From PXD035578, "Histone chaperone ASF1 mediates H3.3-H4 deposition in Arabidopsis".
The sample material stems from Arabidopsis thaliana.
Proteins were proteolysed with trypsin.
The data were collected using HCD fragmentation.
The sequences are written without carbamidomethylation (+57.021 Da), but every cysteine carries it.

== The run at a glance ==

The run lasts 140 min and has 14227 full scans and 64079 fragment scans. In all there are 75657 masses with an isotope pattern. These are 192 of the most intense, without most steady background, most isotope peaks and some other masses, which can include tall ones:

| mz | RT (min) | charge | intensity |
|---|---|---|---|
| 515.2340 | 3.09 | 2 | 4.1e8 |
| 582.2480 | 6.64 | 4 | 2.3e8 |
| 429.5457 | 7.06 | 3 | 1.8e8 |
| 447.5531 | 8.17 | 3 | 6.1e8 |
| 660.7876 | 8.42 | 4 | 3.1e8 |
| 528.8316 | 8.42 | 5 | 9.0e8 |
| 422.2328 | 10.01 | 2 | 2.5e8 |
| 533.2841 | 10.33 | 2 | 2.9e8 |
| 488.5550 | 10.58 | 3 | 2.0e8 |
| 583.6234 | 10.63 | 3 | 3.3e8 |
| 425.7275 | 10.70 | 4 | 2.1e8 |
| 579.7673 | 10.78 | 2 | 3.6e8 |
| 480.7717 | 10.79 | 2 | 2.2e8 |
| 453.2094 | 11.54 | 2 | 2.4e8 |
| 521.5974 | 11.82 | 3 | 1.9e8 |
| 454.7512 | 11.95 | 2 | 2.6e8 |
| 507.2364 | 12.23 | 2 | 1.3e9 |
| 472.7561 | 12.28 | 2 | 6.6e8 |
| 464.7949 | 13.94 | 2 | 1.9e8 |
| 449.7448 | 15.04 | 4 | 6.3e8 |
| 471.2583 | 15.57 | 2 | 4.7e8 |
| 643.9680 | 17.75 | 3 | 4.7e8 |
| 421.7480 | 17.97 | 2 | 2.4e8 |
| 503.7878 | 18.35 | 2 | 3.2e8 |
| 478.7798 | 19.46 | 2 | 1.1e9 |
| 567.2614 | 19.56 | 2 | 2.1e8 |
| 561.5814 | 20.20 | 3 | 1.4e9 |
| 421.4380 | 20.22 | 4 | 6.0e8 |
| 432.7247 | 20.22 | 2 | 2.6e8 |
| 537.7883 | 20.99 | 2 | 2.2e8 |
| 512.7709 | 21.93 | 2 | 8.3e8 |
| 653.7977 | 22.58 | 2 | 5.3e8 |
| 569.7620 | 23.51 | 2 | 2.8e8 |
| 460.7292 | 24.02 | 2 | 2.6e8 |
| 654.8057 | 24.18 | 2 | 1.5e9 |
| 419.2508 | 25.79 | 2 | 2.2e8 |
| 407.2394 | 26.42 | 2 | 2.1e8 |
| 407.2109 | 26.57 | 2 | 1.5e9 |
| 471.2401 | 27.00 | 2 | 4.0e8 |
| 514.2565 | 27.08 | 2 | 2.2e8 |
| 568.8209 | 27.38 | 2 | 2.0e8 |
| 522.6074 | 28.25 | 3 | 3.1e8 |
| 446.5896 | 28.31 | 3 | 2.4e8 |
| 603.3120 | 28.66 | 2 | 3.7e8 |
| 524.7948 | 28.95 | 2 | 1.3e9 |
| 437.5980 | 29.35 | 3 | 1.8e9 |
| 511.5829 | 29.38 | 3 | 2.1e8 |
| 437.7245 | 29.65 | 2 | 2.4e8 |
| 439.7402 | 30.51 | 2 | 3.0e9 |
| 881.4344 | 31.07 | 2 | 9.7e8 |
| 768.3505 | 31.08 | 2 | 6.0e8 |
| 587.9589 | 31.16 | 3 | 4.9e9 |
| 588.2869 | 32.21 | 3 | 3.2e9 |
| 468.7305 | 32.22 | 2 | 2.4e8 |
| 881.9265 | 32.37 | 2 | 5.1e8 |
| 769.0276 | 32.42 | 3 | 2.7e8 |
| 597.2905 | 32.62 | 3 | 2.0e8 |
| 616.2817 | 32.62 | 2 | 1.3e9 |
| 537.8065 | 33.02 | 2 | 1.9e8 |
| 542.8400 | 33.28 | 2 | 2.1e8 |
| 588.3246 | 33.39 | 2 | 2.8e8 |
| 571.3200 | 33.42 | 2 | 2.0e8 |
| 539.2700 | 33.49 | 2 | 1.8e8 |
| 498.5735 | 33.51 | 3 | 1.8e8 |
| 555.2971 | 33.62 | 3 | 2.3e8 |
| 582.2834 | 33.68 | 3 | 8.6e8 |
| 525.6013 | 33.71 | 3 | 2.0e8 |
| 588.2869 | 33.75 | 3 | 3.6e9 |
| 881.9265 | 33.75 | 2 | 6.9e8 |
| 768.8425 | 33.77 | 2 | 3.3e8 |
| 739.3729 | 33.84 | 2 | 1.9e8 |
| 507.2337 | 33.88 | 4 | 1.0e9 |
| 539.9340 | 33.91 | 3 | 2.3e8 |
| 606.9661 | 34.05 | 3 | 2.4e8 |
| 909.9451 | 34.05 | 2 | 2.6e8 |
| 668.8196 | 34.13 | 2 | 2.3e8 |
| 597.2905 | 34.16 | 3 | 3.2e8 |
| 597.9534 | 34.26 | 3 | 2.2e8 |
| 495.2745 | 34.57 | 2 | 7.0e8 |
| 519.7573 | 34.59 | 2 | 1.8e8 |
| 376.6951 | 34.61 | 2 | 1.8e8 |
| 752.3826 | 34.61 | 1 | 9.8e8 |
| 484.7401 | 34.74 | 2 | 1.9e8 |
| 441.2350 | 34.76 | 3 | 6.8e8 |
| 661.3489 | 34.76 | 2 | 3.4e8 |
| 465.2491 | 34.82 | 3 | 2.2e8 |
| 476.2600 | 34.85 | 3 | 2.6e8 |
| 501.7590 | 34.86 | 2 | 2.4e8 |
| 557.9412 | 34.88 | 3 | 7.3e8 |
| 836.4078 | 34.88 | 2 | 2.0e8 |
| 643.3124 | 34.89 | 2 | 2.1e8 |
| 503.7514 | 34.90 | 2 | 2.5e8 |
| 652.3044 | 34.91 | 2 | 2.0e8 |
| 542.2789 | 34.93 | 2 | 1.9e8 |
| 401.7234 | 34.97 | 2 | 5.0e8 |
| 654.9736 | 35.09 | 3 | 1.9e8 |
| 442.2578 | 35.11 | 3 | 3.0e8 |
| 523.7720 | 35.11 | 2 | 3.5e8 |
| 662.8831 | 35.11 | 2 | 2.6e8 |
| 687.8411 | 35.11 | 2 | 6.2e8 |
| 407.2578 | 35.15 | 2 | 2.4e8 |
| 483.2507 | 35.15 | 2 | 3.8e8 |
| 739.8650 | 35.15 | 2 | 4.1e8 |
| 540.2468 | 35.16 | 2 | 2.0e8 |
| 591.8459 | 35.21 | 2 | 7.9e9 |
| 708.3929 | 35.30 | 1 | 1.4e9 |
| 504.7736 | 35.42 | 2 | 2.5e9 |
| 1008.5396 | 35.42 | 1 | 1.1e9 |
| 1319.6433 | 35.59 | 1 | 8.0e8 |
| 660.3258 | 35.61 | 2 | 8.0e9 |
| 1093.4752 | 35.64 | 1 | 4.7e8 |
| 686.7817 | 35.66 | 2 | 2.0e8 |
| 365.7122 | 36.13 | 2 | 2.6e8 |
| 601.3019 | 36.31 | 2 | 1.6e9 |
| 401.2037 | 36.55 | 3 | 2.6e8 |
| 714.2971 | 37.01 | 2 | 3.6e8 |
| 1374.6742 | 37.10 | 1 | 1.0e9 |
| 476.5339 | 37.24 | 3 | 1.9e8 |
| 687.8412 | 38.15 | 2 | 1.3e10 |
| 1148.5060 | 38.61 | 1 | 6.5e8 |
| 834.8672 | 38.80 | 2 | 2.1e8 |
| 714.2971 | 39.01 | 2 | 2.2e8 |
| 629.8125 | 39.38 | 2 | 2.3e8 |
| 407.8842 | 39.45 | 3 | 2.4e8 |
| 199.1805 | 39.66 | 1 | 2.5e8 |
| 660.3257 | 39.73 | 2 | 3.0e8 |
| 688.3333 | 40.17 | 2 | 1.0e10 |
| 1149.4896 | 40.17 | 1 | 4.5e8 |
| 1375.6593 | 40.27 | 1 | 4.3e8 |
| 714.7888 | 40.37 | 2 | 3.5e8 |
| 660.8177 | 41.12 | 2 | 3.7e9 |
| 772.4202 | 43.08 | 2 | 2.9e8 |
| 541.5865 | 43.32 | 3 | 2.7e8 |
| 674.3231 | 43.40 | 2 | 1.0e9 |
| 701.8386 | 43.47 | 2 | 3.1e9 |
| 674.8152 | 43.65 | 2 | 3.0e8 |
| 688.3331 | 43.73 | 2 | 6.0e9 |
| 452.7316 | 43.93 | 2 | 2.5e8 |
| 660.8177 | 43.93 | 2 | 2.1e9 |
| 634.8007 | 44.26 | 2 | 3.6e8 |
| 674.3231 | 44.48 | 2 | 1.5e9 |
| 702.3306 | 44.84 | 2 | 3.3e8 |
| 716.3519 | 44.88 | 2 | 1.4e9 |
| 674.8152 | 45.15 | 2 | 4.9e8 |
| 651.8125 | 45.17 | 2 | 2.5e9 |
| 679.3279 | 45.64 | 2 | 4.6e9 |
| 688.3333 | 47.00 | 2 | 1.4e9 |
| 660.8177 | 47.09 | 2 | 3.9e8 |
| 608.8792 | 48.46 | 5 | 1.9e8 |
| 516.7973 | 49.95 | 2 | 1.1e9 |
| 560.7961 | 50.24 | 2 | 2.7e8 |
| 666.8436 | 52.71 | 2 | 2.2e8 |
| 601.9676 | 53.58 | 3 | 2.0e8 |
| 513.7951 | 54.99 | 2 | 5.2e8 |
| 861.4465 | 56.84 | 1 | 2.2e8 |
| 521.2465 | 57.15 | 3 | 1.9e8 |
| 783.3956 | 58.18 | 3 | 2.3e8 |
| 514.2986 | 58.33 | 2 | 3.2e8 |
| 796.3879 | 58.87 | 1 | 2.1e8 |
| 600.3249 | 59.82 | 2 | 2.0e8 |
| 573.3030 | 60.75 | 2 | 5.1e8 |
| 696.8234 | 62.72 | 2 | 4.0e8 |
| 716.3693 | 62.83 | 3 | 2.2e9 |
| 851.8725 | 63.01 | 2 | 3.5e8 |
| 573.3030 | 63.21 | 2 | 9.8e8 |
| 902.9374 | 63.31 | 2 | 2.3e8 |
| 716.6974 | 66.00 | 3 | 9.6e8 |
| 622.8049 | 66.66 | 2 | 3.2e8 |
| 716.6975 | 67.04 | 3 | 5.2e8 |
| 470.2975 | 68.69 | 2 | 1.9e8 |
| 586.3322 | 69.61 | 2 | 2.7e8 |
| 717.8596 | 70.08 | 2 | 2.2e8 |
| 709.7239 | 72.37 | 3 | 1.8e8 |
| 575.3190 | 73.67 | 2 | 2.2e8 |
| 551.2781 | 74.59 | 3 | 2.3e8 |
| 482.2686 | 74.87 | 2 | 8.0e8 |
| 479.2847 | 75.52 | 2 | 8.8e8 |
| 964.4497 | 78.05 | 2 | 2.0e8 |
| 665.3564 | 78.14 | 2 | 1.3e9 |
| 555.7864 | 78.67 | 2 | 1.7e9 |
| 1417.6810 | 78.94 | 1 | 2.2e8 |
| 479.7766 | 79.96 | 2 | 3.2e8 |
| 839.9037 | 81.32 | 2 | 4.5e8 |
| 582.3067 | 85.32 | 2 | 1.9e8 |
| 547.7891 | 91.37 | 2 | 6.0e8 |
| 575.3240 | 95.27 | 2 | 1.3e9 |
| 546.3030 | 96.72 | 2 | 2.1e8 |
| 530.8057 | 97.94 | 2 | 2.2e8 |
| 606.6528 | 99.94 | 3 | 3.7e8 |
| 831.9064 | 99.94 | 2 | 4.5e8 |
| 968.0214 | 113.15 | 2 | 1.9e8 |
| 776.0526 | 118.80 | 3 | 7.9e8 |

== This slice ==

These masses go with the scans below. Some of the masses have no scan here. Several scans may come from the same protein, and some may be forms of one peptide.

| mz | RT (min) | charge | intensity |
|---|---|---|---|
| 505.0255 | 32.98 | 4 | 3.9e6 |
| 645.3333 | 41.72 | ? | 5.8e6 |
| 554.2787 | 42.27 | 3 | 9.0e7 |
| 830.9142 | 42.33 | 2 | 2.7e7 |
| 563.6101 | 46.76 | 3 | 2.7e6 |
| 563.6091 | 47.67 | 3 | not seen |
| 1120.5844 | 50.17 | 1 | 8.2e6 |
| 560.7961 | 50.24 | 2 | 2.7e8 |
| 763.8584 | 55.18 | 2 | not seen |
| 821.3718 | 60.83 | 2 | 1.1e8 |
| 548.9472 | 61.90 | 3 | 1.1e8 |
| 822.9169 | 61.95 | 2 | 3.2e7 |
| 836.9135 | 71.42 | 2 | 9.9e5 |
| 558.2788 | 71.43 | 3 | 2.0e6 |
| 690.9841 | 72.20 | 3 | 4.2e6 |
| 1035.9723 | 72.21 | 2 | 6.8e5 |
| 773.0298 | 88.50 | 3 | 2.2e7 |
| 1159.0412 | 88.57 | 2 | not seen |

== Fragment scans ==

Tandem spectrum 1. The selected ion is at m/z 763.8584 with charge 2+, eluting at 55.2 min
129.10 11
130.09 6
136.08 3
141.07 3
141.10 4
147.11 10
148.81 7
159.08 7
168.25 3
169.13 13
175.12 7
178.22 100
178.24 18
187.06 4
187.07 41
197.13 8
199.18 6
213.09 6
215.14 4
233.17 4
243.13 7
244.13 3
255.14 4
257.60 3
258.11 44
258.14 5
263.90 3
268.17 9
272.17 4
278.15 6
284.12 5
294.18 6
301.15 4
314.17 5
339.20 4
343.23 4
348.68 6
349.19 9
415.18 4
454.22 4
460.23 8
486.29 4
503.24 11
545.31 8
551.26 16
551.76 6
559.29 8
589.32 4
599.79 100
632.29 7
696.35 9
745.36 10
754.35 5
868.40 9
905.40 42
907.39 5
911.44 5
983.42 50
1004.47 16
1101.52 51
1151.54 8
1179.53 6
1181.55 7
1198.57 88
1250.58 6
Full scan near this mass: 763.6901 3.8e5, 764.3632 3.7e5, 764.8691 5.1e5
Peak identities: 175.12 [y1] | 272.17 [y2] | 503.24 [y4] | 745.36 [y6] | 905.40 [y7] | 1004.47 [y8] | 1101.52 [y9] | 551.26 [y9^2] | 1198.57 [y10] | 599.79 [y10^2] | 187.07 [b2] | 258.11 [b3] | 255.14 [y2-NH3] | 415.18 [y3-NH3] | 159.08 [a2] | 169.13 [PV-CO internal] | 197.13 [PV internal] | 215.14 [LE-CO internal] | 243.13 [LE internal] | 294.18 [PPV internal] | 314.17 [LEA internal]
First choice: GEAAPPVCLEACPR (confidence 0.99)
Protein: Protein HIRA (HIRA, Q9LXN4)

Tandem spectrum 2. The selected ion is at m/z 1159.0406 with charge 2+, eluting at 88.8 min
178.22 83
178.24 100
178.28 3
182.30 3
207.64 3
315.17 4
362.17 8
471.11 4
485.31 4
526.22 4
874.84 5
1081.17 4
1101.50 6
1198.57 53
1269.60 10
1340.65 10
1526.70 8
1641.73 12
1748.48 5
Peak identities: 1198.57 [y10] | 1269.60 [y11] | 1340.65 [y12] | 1526.70 [y14] | 1641.73 [y15] | 362.17 [b3]
First choice: VFDWKDGEAAPPVCLEACPR (confidence 0.90)
Protein: Protein HIRA (HIRA, Q9LXN4)

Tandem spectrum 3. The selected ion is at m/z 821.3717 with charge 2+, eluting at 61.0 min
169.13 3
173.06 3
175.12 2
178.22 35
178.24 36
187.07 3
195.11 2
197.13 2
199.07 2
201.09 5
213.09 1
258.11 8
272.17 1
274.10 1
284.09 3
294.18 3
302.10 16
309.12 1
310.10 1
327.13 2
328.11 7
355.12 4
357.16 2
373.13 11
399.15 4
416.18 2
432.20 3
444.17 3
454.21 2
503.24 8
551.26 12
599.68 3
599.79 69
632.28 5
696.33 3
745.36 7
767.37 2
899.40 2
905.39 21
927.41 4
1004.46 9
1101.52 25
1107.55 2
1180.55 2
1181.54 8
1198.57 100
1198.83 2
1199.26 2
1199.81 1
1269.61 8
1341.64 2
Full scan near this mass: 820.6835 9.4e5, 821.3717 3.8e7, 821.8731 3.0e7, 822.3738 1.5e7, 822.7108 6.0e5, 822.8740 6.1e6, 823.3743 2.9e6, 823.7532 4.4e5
Against scan 1, the neutral mass is about 115.03 Da heavier. Shared peaks include scan 1's y4, y6, y7, y8, y9, y9^2, y10 and y10^2. Shifted by that mass: scan 1's b2 to 302.10 (b3 here), b3 to 373.13 (b4 here).
Peak identities: 175.12 [y1] | 272.17 [y2] | 432.20 [y3] | 503.24 [y4] | 632.28 [y5] | 745.36 [y6] | 905.39 [y7] | 1004.46 [y8] | 1101.52 [y9] | 551.26 [y9^2] | 1198.57 [y10] | 599.79 [y10^2] | 1269.61 [y11] | 173.06 [b2] | 302.10 [b3] | 373.13 [b4] | 444.17 [b5] | 1180.55 [y10-H2O] | 1181.54 [y10-NH3] | 284.09 [b3-H2O] | 355.12 [b4-H2O] | 274.10 [a3] | 416.18 [a5] | 169.13 [PV-CO internal] | 187.07 [GE internal] | 195.11 [PP internal] | 197.13 [PV internal] | 201.09 [EA internal] | 258.11 [GEA internal] | 294.18 [PPV internal] | 357.16 [PVC internal] | 454.21 [PPVC internal] | 696.33 [PPVCLE internal]
First choice: DGEAAPPVCLEACPR (confidence 0.99)
Protein: Protein HIRA (HIRA, Q9LXN4)

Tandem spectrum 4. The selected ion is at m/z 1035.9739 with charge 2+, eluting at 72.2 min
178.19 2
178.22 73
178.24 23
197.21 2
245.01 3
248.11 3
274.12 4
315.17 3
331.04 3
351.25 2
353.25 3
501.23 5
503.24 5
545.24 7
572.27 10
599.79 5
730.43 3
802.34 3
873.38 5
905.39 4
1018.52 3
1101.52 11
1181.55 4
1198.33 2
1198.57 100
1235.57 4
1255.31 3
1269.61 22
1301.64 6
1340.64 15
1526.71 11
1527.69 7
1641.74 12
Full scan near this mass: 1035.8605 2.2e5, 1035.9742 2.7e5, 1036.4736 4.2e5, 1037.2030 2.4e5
Against scan 2, the neutral mass is about 246.13 Da lighter. Shared peaks include that scan's y10, y11, y12, y14 and y15.
Peak identities: 503.24 [y4] | 905.39 [y7] | 1101.52 [y9] | 1198.57 [y10] | 599.79 [y10^2] | 1269.61 [y11] | 1340.64 [y12] | 1526.71 [y14] | 1641.74 [y15] | 545.24 [b4] | 802.34 [b7] | 873.38 [b8] | 1181.55 [y10-NH3] | 274.12 [a2]
First choice: DWKDGEAAPPVCLEACPR (confidence 0.90)
Protein: Protein HIRA (HIRA, Q9LXN4)

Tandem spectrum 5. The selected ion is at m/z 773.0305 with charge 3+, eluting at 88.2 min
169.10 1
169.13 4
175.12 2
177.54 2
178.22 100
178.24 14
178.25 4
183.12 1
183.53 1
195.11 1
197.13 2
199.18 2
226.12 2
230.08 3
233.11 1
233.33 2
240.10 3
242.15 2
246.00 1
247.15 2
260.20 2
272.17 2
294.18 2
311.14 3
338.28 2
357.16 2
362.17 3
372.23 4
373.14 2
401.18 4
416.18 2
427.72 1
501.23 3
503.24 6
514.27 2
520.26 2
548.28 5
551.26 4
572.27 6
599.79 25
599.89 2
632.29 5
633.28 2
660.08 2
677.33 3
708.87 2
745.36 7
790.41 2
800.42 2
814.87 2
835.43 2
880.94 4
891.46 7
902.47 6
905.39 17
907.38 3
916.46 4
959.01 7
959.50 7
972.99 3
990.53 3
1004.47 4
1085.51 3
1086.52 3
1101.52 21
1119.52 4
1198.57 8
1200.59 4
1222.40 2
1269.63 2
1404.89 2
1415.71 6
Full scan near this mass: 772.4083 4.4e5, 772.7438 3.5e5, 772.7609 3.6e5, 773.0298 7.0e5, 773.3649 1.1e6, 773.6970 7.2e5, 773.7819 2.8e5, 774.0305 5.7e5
Same neutral mass as scan 2, in a different charge state. Recurring here: that scan's b3, y10 and y11.
Peak identities: 175.12 [y1] | 272.17 [y2] | 503.24 [y4] | 632.29 [y5] | 745.36 [y6] | 905.39 [y7] | 1004.47 [y8] | 1101.52 [y9] | 551.26 [y9^2] | 1198.57 [y10] | 599.79 [y10^2] | 1269.63 [y11] | 247.15 [b2] | 362.17 [b3] | 1119.52 [b10] | 416.18 [b7-NH3^2] | 294.18 [PPV internal] | 357.16 [PVC internal]
First choice: VFDWKDGEAAPPVCLEACPR (confidence 0.99)
Protein: Protein HIRA (HIRA, Q9LXN4)

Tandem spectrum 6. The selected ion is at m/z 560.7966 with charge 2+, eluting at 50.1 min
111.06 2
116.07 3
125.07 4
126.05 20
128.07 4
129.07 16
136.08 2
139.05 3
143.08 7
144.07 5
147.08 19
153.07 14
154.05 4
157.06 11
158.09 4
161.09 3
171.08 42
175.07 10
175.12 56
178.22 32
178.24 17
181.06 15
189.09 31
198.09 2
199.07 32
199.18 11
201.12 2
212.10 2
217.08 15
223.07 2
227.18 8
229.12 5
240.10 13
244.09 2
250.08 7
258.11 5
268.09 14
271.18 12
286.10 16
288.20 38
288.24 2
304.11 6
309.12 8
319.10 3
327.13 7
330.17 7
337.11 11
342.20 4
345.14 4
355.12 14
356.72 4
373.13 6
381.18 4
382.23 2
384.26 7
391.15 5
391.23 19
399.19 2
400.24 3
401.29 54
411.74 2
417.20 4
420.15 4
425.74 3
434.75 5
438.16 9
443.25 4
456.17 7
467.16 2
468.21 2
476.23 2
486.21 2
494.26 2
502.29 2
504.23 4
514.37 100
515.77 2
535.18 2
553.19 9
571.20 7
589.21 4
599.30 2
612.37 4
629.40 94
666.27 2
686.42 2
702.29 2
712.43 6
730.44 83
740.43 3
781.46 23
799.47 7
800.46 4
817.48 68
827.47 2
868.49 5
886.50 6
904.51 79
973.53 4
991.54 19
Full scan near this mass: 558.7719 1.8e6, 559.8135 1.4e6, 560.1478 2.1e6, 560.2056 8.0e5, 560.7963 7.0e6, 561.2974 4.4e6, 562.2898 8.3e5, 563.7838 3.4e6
Peak identities: 175.12 [y1] | 288.20 [y2] | 401.29 [y3] | 514.37 [y4] | 629.40 [y5] | 730.44 [y6] | 817.48 [y7] | 904.51 [y8] | 991.54 [y9] | 217.08 [b2] | 304.11 [b3] | 391.15 [b4] | 158.09 [y1-NH3] | 271.18 [y2-NH3] | 384.26 [y3-NH3] | 612.37 [y5-NH3] | 712.43 [y6-H2O] | 356.72 [y6-H2O^2] | 799.47 [y7-H2O] | 400.24 [y7-H2O^2] | 886.50 [y8-H2O] | 973.53 [y9-H2O] | 199.07 [b2-H2O] | 286.10 [b3-H2O] | 373.13 [b4-H2O] | 589.21 [b6-H2O] | 702.29 [b7-H2O] | 189.09 [a2] | 147.08 [SS-CO internal] | 157.06 [SS-H2O internal] | 175.07 [SS internal] | 199.18 [LL-CO internal] | 201.12 [DL-CO internal] | 227.18 [LL internal] | 229.12 [DL internal] | 330.17 [TDL internal] | 342.20 [DLL internal] | 417.20 [STDL internal] | 443.25 [TDLL internal]
First choice: ESSSTDLLIR (confidence 0.99)
Protein: Protein HIRA (HIRA, Q9LXN4)

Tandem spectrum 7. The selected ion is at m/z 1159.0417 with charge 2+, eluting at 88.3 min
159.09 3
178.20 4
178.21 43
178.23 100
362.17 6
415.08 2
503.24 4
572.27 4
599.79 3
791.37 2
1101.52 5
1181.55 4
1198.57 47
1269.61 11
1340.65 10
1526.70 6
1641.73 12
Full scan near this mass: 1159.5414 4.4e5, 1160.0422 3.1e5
Same neutral mass as scan 5, at another charge and at about the same time. The peaks in common include that scan's b3, y4, y9, y10, y10^2 and y11.
Peak identities: 503.24 [y4] | 1101.52 [y9] | 1198.57 [y10] | 599.79 [y10^2] | 1269.61 [y11] | 1340.65 [y12] | 1526.70 [y14] | 1641.73 [y15] | 362.17 [b3] | 791.37 [b6] | 1181.55 [y10-NH3] | 159.09 [imm W]
First choice: VFDWKDGEAAPPVCLEACPR (confidence 0.90)
Protein: Protein HIRA (HIRA, Q9LXN4)

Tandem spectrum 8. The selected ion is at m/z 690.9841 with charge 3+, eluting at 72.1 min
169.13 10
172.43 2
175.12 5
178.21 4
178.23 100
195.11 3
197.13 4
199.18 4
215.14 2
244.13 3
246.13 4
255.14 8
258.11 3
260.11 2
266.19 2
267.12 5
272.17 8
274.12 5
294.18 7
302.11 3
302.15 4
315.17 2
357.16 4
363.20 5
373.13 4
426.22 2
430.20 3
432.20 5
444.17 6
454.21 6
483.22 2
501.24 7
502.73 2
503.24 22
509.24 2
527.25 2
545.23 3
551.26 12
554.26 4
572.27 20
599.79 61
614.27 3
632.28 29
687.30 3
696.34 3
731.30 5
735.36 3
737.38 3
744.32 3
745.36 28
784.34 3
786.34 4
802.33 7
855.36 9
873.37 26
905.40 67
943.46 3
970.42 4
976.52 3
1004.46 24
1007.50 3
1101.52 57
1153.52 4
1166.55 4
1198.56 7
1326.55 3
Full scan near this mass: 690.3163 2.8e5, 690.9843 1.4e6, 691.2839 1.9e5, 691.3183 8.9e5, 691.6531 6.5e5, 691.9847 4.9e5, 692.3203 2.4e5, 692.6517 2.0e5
Same neutral mass as scan 4, at another charge and at about the same time. Shared peaks include that scan's b4, b7, b8, y4, y7, y9, y10 and y10^2.
Peak identities: 175.12 [y1] | 272.17 [y2] | 432.20 [y3] | 503.24 [y4] | 632.28 [y5] | 745.36 [y6] | 905.40 [y7] | 1004.46 [y8] | 502.73 [y8^2] | 1101.52 [y9] | 551.26 [y9^2] | 1198.56 [y10] | 599.79 [y10^2] | 302.11 [b2] | 545.23 [b4] | 731.30 [b6] | 802.33 [b7] | 873.37 [b8] | 970.42 [b9] | 1166.55 [b11] | 255.14 [y2-NH3] | 614.27 [y5-H2O] | 855.36 [b8-H2O] | 274.12 [a2] | 169.13 [PV-CO internal] | 195.11 [PP internal] | 197.13 [PV internal] | 244.13 [KD internal] | 258.11 [GEA internal] | 260.11 [VC internal] | 294.18 [PPV internal] | 357.16 [PVC internal] | 373.13 [DGEA internal] | 454.21 [PPVC internal]
First choice: DWKDGEAAPPVCLEACPR (confidence 0.99)
Protein: Protein HIRA (HIRA, Q9LXN4)

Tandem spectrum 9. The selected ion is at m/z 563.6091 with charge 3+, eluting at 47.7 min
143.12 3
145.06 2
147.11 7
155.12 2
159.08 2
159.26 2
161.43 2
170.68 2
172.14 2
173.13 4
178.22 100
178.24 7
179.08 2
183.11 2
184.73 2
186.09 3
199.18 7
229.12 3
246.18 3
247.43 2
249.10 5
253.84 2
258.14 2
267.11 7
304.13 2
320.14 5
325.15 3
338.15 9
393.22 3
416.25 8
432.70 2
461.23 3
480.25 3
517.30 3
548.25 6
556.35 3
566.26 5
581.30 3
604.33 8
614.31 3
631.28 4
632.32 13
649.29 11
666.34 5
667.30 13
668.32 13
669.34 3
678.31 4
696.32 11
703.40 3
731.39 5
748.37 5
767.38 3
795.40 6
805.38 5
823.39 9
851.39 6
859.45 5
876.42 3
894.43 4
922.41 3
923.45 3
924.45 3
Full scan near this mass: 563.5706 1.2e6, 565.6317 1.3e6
Peak identities: 147.11 [y1] | 246.18 [y2] | 393.22 [y3] | 480.25 [y4] | 581.30 [y5] | 696.32 [y6] | 795.40 [y7] | 923.45 [y9] | 267.11 [b2] | 338.15 [b3] | 566.26 [b5] | 667.30 [b6] | 823.39 [b8] | 894.43 [b9] | 416.25 [y4-CH4SO] | 517.30 [y5-CH4SO] | 632.32 [y6-CH4SO] | 678.31 [y6-H2O] | 249.10 [b2-H2O] | 320.14 [b3-H2O] | 548.25 [b5-H2O] | 649.29 [b6-H2O] | 325.15 [b6-H2O^2] | 748.37 [b7-H2O] | 805.38 [b8-H2O] | 876.42 [b9-H2O] | 258.14 [TVG internal]
First choice: EHALDTVGAVS[+27.9949]TSM[+15.9949]VK (confidence 0.85)
Protein: Protein HIRA (HIRA, Q9LXN4)

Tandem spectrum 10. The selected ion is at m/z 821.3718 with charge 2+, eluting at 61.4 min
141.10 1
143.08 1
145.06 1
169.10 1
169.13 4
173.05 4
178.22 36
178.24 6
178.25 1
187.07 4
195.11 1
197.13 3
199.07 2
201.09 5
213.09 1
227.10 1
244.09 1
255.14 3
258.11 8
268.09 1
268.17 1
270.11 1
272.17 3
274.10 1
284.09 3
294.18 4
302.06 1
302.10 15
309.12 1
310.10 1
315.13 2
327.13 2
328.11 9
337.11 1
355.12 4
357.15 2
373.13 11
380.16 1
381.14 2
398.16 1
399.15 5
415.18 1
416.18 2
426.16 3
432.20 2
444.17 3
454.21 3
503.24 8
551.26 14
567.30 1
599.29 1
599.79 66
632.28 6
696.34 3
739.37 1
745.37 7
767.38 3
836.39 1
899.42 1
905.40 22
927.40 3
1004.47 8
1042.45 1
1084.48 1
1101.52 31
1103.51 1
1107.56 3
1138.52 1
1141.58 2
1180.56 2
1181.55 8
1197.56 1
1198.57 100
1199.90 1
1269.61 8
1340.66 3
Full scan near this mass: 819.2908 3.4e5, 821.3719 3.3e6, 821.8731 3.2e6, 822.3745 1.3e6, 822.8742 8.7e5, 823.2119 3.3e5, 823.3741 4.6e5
The same precursor as scan 3 and at about the same time. Shared peaks include that scan's y6, y7, y8, y9, y9^2, y10, y10^2 and y11.
Peak identities: 272.17 [y2] | 432.20 [y3] | 503.24 [y4] | 632.28 [y5] | 745.37 [y6] | 905.40 [y7] | 1004.47 [y8] | 1101.52 [y9] | 551.26 [y9^2] | 1198.57 [y10] | 599.79 [y10^2] | 1269.61 [y11] | 173.05 [b2] | 302.10 [b3] | 373.13 [b4] | 444.17 [b5] | 255.14 [y2-NH3] | 415.18 [y3-NH3] | 1084.48 [y9-NH3] | 1180.56 [y10-H2O] | 1181.55 [y10-NH3] | 284.09 [b3-H2O] | 355.12 [b4-H2O] | 426.16 [b5-H2O] | 145.06 [a2] | 274.10 [a3] | 416.18 [a5] | 141.10 [AP-CO internal] | 143.08 [AA internal] | 169.10 [AP internal] | 169.13 [PV-CO internal] | 187.07 [GE internal] | 195.11 [PP internal] | 197.13 [PV internal] | 201.09 [EA internal] | 258.11 [GEA internal] | 294.18 [PPV internal] | 454.21 [PPVC internal] | 567.30 [PPVCL internal] | 599.29 [PVCLE internal] | 696.34 [PPVCLE internal]
First choice: DGEAAPPVCLEACPR (confidence 0.99)
Protein: Protein HIRA (HIRA, Q9LXN4)

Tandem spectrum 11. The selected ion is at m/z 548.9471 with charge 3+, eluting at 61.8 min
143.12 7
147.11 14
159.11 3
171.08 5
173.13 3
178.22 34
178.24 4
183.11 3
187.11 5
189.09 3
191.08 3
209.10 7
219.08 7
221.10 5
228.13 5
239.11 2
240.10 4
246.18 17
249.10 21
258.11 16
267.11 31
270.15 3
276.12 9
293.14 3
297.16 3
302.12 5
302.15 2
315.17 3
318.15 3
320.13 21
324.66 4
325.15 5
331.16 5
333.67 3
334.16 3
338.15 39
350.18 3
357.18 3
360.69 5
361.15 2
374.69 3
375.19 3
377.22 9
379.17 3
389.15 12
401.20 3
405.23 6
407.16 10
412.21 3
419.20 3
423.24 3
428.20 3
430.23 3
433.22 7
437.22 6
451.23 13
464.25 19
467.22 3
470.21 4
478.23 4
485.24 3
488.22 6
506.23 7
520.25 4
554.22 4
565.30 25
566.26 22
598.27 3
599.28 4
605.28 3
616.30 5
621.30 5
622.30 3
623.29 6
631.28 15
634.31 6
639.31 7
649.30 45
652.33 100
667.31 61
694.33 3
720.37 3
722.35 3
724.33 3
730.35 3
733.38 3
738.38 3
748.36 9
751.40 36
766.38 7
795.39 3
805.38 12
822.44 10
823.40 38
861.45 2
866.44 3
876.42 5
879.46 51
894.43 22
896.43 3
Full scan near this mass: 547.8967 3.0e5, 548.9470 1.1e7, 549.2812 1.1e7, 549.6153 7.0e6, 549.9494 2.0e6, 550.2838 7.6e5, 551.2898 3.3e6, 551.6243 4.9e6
Compared with scan 9, the neutral mass is about 43.99 Da lighter. Recurring here: that scan's b2, b3, b5, b6, b8, b9, y1 and y2. Moved by the same mass: that scan's y6 to 652.33, y7 to 751.40, y9 to 879.46.
Peak identities: 147.11 [y1] | 246.18 [y2] | 377.22 [y3] | 464.25 [y4] | 565.30 [y5] | 652.33 [y6] | 751.40 [y7] | 822.44 [y8] | 879.46 [y9] | 267.11 [b2] | 338.15 [b3] | 451.23 [b4] | 566.26 [b5] | 667.31 [b6] | 334.16 [b6^2] | 766.38 [b7] | 823.40 [b8] | 894.43 [b9] | 861.45 [y9-H2O] | 249.10 [b2-H2O] | 320.13 [b3-H2O] | 433.22 [b4-H2O] | 649.30 [b6-H2O] | 325.15 [b6-H2O^2] | 748.36 [b7-H2O] | 374.69 [b7-H2O^2] | 805.38 [b8-H2O] | 876.42 [b9-H2O] | 239.11 [a2] | 423.24 [a4] | 639.31 [a6] | 738.38 [a7] | 866.44 [a9] | 159.11 [VS-CO internal] | 171.08 [ST-H2O internal] | 187.11 [VS internal] | 189.09 [ST internal] | 191.08 [SM-CO internal] | 209.10 [HA internal] | 219.08 [SM internal] | 228.13 [VGA internal] | 258.11 [STS-H2O internal] | 276.12 [STS internal] | 315.17 [GAVS internal] | 318.15 [SMV internal] | 375.19 [VSTS internal] | 407.16 [STSM internal] | 419.20 [TSMV internal] | 437.22 [HALD internal]
First choice: EHALDTVGAVSTSMVK (confidence 0.99)
Protein: Protein HIRA (HIRA, Q9LXN4)

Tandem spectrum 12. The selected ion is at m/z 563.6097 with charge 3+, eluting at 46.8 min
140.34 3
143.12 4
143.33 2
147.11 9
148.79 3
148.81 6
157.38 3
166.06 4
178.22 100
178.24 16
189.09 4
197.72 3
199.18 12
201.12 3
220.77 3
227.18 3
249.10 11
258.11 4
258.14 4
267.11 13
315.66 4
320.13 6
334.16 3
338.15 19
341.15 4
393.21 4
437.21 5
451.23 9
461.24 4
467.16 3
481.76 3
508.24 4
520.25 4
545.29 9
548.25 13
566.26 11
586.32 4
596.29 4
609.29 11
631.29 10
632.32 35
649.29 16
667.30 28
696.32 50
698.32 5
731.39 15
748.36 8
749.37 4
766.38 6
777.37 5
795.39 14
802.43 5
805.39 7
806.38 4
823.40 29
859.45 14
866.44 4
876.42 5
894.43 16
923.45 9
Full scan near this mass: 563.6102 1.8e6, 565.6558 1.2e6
Same precursor as scan 9. A modification may sit on another residue here, which would move the fragments between the two sites. Recurring here: scan 9's b6, b8, b9, y1, y3, y6, y7 and y9.
Peak identities: 147.11 [y1] | 393.21 [y3] | 508.24 [y4] | 609.29 [y5] | 696.32 [y6] | 795.39 [y7] | 923.45 [y9] | 267.11 [b2] | 338.15 [b3] | 451.23 [b4] | 566.26 [b5] | 667.30 [b6] | 334.16 [b6^2] | 766.38 [b7] | 823.40 [b8] | 894.43 [b9] | 545.29 [y5-CH4SO] | 632.32 [y6-CH4SO] | 731.39 [y7-CH4SO] | 802.43 [y8-CH4SO] | 859.45 [y9-CH4SO] | 249.10 [b2-H2O] | 320.13 [b3-H2O] | 548.25 [b5-H2O] | 649.29 [b6-H2O] | 748.36 [b7-H2O] | 805.39 [b8-H2O] | 876.42 [b9-H2O] | 866.44 [a9] | 189.09 [ST internal] | 201.12 [TV internal] | 258.14 [TVG internal] | 437.21 [HALD internal]
First choice: EHALDTVGAVSTS[+27.9949]M[+15.9949]VK (confidence 0.90)
Protein: Protein HIRA (HIRA, Q9LXN4)

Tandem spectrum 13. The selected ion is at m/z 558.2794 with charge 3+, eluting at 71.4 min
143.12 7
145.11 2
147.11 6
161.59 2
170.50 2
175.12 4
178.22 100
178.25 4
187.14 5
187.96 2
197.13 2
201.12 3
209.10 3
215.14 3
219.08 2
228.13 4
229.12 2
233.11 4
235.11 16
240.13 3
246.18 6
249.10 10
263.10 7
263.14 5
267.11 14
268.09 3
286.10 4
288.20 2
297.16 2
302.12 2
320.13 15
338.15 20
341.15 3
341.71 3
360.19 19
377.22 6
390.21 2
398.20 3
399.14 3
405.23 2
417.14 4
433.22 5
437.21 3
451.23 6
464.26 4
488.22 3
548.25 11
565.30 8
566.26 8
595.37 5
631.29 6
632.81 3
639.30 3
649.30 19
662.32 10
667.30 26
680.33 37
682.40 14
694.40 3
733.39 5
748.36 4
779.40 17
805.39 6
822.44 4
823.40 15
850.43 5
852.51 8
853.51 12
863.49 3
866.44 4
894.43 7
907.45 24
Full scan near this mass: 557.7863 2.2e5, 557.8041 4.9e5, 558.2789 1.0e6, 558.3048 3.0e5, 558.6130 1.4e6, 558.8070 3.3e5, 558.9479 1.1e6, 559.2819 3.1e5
Relative to scan 9, the neutral mass is about 15.99 Da lighter. The peaks in common include that scan's b2, b3, b5, b6, b8, b9, y1 and y2. Shifted by that mass: that scan's y3 to 377.22, y4 to 464.26, y5 to 565.30, y6 to 680.33, y7 to 779.40.
Peak identities: 147.11 [y1] | 246.18 [y2] | 377.22 [y3] | 464.26 [y4] | 565.30 [y5] | 680.33 [y6] | 779.40 [y7] | 390.21 [y7^2] | 850.43 [y8] | 907.45 [y9] | 267.11 [b2] | 338.15 [b3] | 451.23 [b4] | 566.26 [b5] | 667.30 [b6] | 823.40 [b8] | 894.43 [b9] | 360.19 [y3-NH3] | 662.32 [y6-H2O] | 249.10 [b2-H2O] | 320.13 [b3-H2O] | 433.22 [b4-H2O] | 548.25 [b5-H2O] | 649.30 [b6-H2O] | 748.36 [b7-H2O] | 805.39 [b8-H2O] | 866.44 [a9] | 201.12 [TV internal] | 209.10 [HA internal] | 219.08 [SM internal] | 228.13 [VGA internal]
First choice: EHALDTVGAVS[+27.9949]TSMVK (confidence 0.90)
Protein: Protein HIRA (HIRA, Q9LXN4)

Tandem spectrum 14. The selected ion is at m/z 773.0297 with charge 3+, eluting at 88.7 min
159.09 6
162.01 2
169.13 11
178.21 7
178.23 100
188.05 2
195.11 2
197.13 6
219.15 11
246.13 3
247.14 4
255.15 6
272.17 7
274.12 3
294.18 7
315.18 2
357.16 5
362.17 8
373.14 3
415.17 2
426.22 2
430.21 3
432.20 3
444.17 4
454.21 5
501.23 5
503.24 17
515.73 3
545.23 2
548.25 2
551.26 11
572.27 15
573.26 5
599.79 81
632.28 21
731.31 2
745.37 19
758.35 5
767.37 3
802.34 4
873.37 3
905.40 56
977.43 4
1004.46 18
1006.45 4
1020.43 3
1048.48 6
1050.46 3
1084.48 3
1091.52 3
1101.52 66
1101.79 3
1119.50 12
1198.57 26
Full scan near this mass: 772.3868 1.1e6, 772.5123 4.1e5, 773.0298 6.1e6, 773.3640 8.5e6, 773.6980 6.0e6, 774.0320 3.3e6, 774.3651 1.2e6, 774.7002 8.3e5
Same neutral mass as scan 7, in a different charge state and at about the same time. The peaks in common include scan 7's b3, y4, y9, y10 and y10^2.
Peak identities: 272.17 [y2] | 432.20 [y3] | 503.24 [y4] | 632.28 [y5] | 745.37 [y6] | 905.40 [y7] | 1004.46 [y8] | 1101.52 [y9] | 551.26 [y9^2] | 1198.57 [y10] | 599.79 [y10^2] | 247.14 [b2] | 362.17 [b3] | 548.25 [b4] | 977.43 [b8] | 1048.48 [b9] | 1119.50 [b10] | 255.15 [y2-NH3] | 415.17 [y3-NH3] | 1084.48 [y9-NH3] | 515.73 [b9-H2O^2] | 219.15 [a2] | 1091.52 [a10] | 169.13 [PV-CO internal] | 195.11 [PP internal] | 197.13 [PV internal] | 246.13 [CL-CO internal] | 274.12 [CL internal] | 294.18 [PPV internal] | 357.16 [PVC internal] | 373.14 [DGEA internal] | 430.21 [DWK internal] | 454.21 [PPVC internal] | 545.23 [DWKD internal] | 159.09 [imm W]
First choice: VFDWKDGEAAPPVCLEACPR (confidence 0.99)
Protein: Protein HIRA (HIRA, Q9LXN4)

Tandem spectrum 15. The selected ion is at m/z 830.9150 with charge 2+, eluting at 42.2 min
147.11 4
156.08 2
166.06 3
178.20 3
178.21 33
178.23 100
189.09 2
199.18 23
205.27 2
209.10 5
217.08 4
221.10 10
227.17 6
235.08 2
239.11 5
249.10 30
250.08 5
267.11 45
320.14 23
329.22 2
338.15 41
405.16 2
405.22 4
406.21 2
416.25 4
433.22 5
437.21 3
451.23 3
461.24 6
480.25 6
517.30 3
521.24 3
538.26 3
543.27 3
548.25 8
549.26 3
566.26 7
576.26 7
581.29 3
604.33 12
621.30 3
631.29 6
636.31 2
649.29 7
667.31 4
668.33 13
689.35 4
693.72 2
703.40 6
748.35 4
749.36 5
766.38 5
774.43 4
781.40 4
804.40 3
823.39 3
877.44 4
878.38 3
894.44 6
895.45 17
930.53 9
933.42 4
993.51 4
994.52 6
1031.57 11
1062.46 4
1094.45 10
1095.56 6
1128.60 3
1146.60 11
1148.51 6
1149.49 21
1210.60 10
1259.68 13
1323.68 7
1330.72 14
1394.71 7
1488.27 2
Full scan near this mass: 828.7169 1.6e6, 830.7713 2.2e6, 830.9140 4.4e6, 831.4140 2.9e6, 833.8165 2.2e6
Against scan 11, this peptide measures about 16.00 Da heavier. Shared peaks include scan 11's b3, b4, b5, b6, b7, b8, b9 and y1. Moved by the same mass: that scan's y4 to 480.25, y5 to 581.29, y6 to 668.33, y9 to 895.45.
Peak identities: 147.11 [y1] | 480.25 [y4] | 581.29 [y5] | 668.33 [y6] | 895.45 [y9] | 994.52 [y10] | 1095.56 [y11] | 1210.60 [y12] | 1323.68 [y13] | 1394.71 [y14] | 267.11 [b2] | 338.15 [b3] | 451.23 [b4] | 566.26 [b5] | 667.31 [b6] | 766.38 [b7] | 823.39 [b8] | 894.44 [b9] | 993.51 [b10] | 416.25 [y4-CH4SO] | 517.30 [y5-CH4SO] | 604.33 [y6-CH4SO] | 703.40 [y7-CH4SO] | 774.43 [y8-CH4SO] | 877.44 [y9-H2O] | 930.53 [y10-CH4SO] | 1031.57 [y11-CH4SO] | 1146.60 [y12-CH4SO] | 1259.68 [y13-CH4SO] | 1330.72 [y14-CH4SO] | 689.35 [y14-NH3^2] | 249.10 [b2-H2O] | 320.14 [b3-H2O] | 433.22 [b4-H2O] | 548.25 [b5-H2O] | 649.29 [b6-H2O] | 748.35 [b7-H2O] | 239.11 [a2] | 538.26 [a5] | 189.09 [ST internal] | 209.10 [HA internal] | 217.08 [DT internal] | 235.08 [SM[+15.9949] internal] | 437.21 [HALD internal]
First choice: EHALDTVGAVSTSM[+15.9949]VK (confidence 0.99)
Protein: Protein HIRA (HIRA, Q9LXN4)

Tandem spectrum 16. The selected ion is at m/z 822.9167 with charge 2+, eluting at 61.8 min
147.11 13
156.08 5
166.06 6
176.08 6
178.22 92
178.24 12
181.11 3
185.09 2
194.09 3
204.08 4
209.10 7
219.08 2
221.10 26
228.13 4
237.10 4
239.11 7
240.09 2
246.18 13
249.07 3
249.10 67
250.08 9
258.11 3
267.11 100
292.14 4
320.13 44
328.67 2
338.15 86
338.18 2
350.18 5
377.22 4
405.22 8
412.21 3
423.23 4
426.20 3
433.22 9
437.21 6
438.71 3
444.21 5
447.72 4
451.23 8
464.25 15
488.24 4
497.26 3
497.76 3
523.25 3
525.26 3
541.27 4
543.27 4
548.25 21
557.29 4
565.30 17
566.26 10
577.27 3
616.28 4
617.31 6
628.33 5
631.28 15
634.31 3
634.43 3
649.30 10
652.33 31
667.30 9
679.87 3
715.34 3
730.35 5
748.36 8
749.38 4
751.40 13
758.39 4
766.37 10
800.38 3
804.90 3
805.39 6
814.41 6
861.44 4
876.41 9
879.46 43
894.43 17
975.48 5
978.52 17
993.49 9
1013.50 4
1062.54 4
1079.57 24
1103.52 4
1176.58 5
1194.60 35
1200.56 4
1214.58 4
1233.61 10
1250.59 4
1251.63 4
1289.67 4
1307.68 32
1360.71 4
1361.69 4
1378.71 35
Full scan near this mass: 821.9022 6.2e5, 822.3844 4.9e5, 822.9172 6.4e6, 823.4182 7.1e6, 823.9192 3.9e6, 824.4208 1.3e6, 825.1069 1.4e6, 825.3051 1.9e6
Same neutral mass as scan 11, in a different charge state and at about the same time. The peaks in common include that scan's y1, y2, y3, y4, y5, y6, y7 and y9.
Peak identities: 147.11 [y1] | 246.18 [y2] | 377.22 [y3] | 464.25 [y4] | 565.30 [y5] | 652.33 [y6] | 751.40 [y7] | 879.46 [y9] | 978.52 [y10] | 1079.57 [y11] | 1194.60 [y12] | 1307.68 [y13] | 1378.71 [y14] | 758.39 [y15^2] | 267.11 [b2] | 338.15 [b3] | 451.23 [b4] | 566.26 [b5] | 667.30 [b6] | 766.37 [b7] | 894.43 [b9] | 447.72 [b9^2] | 993.49 [b10] | 497.26 [b10^2] | 861.44 [y9-H2O] | 1176.58 [y12-H2O] | 1289.67 [y13-H2O] | 1360.71 [y14-H2O] | 1361.69 [y14-NH3] | 749.38 [y15-H2O^2] | 249.10 [b2-H2O] | 320.13 [b3-H2O] | 433.22 [b4-H2O] | 548.25 [b5-H2O] | 649.30 [b6-H2O] | 748.36 [b7-H2O] | 805.39 [b8-H2O] | 876.41 [b9-H2O] | 438.71 [b9-H2O^2] | 975.48 [b10-H2O] | 1062.54 [b11-H2O] | 1250.59 [b13-H2O] | 239.11 [a2] | 423.23 [a4] | 814.41 [precursor-NH3^2] | 181.11 [HA-CO internal] | 209.10 [HA internal] | 219.08 [SM internal] | 228.13 [VGA internal] | 437.21 [HALD internal]
First choice: EHALDTVGAVSTSMVK (confidence 0.99)
Protein: Protein HIRA (HIRA, Q9LXN4)

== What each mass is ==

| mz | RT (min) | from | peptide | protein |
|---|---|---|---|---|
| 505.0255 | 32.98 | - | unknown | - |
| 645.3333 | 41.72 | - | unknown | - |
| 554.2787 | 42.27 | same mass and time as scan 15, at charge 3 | EHALDTVGAVSTSM[+15.9949]VK | HIRA |
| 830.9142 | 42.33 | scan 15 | EHALDTVGAVSTSM[+15.9949]VK | HIRA |
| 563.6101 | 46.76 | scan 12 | EHALDTVGAVSTS[+27.9949]M[+15.9949]VK | HIRA |
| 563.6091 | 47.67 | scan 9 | EHALDTVGAVS[+27.9949]TSM[+15.9949]VK | HIRA |
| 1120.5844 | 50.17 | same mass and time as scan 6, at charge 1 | ESSSTDLLIR | HIRA |
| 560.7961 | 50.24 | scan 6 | ESSSTDLLIR | HIRA |
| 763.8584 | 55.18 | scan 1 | GEAAPPVCLEACPR | HIRA |
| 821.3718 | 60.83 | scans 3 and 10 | DGEAAPPVCLEACPR | HIRA |
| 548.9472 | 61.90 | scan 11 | EHALDTVGAVSTSMVK | HIRA |
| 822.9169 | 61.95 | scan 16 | EHALDTVGAVSTSMVK | HIRA |
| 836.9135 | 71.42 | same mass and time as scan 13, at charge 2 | EHALDTVGAVS[+27.9949]TSMVK | HIRA |
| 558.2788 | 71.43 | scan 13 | EHALDTVGAVS[+27.9949]TSMVK | HIRA |
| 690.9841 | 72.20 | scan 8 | DWKDGEAAPPVCLEACPR | HIRA |
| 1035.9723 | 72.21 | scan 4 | DWKDGEAAPPVCLEACPR | HIRA |
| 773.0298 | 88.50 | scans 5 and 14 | VFDWKDGEAAPPVCLEACPR | HIRA |
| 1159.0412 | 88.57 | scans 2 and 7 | VFDWKDGEAAPPVCLEACPR | HIRA |

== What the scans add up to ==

- Scans 1, 2, 3, 4, 5, 6, 7, 8, 9, 10, 11, 12, 13, 14, 15 and 16: 6 peptides of Protein HIRA (HIRA, Q9LXN4). These scans cover residues 588-633 of its 1024 residues.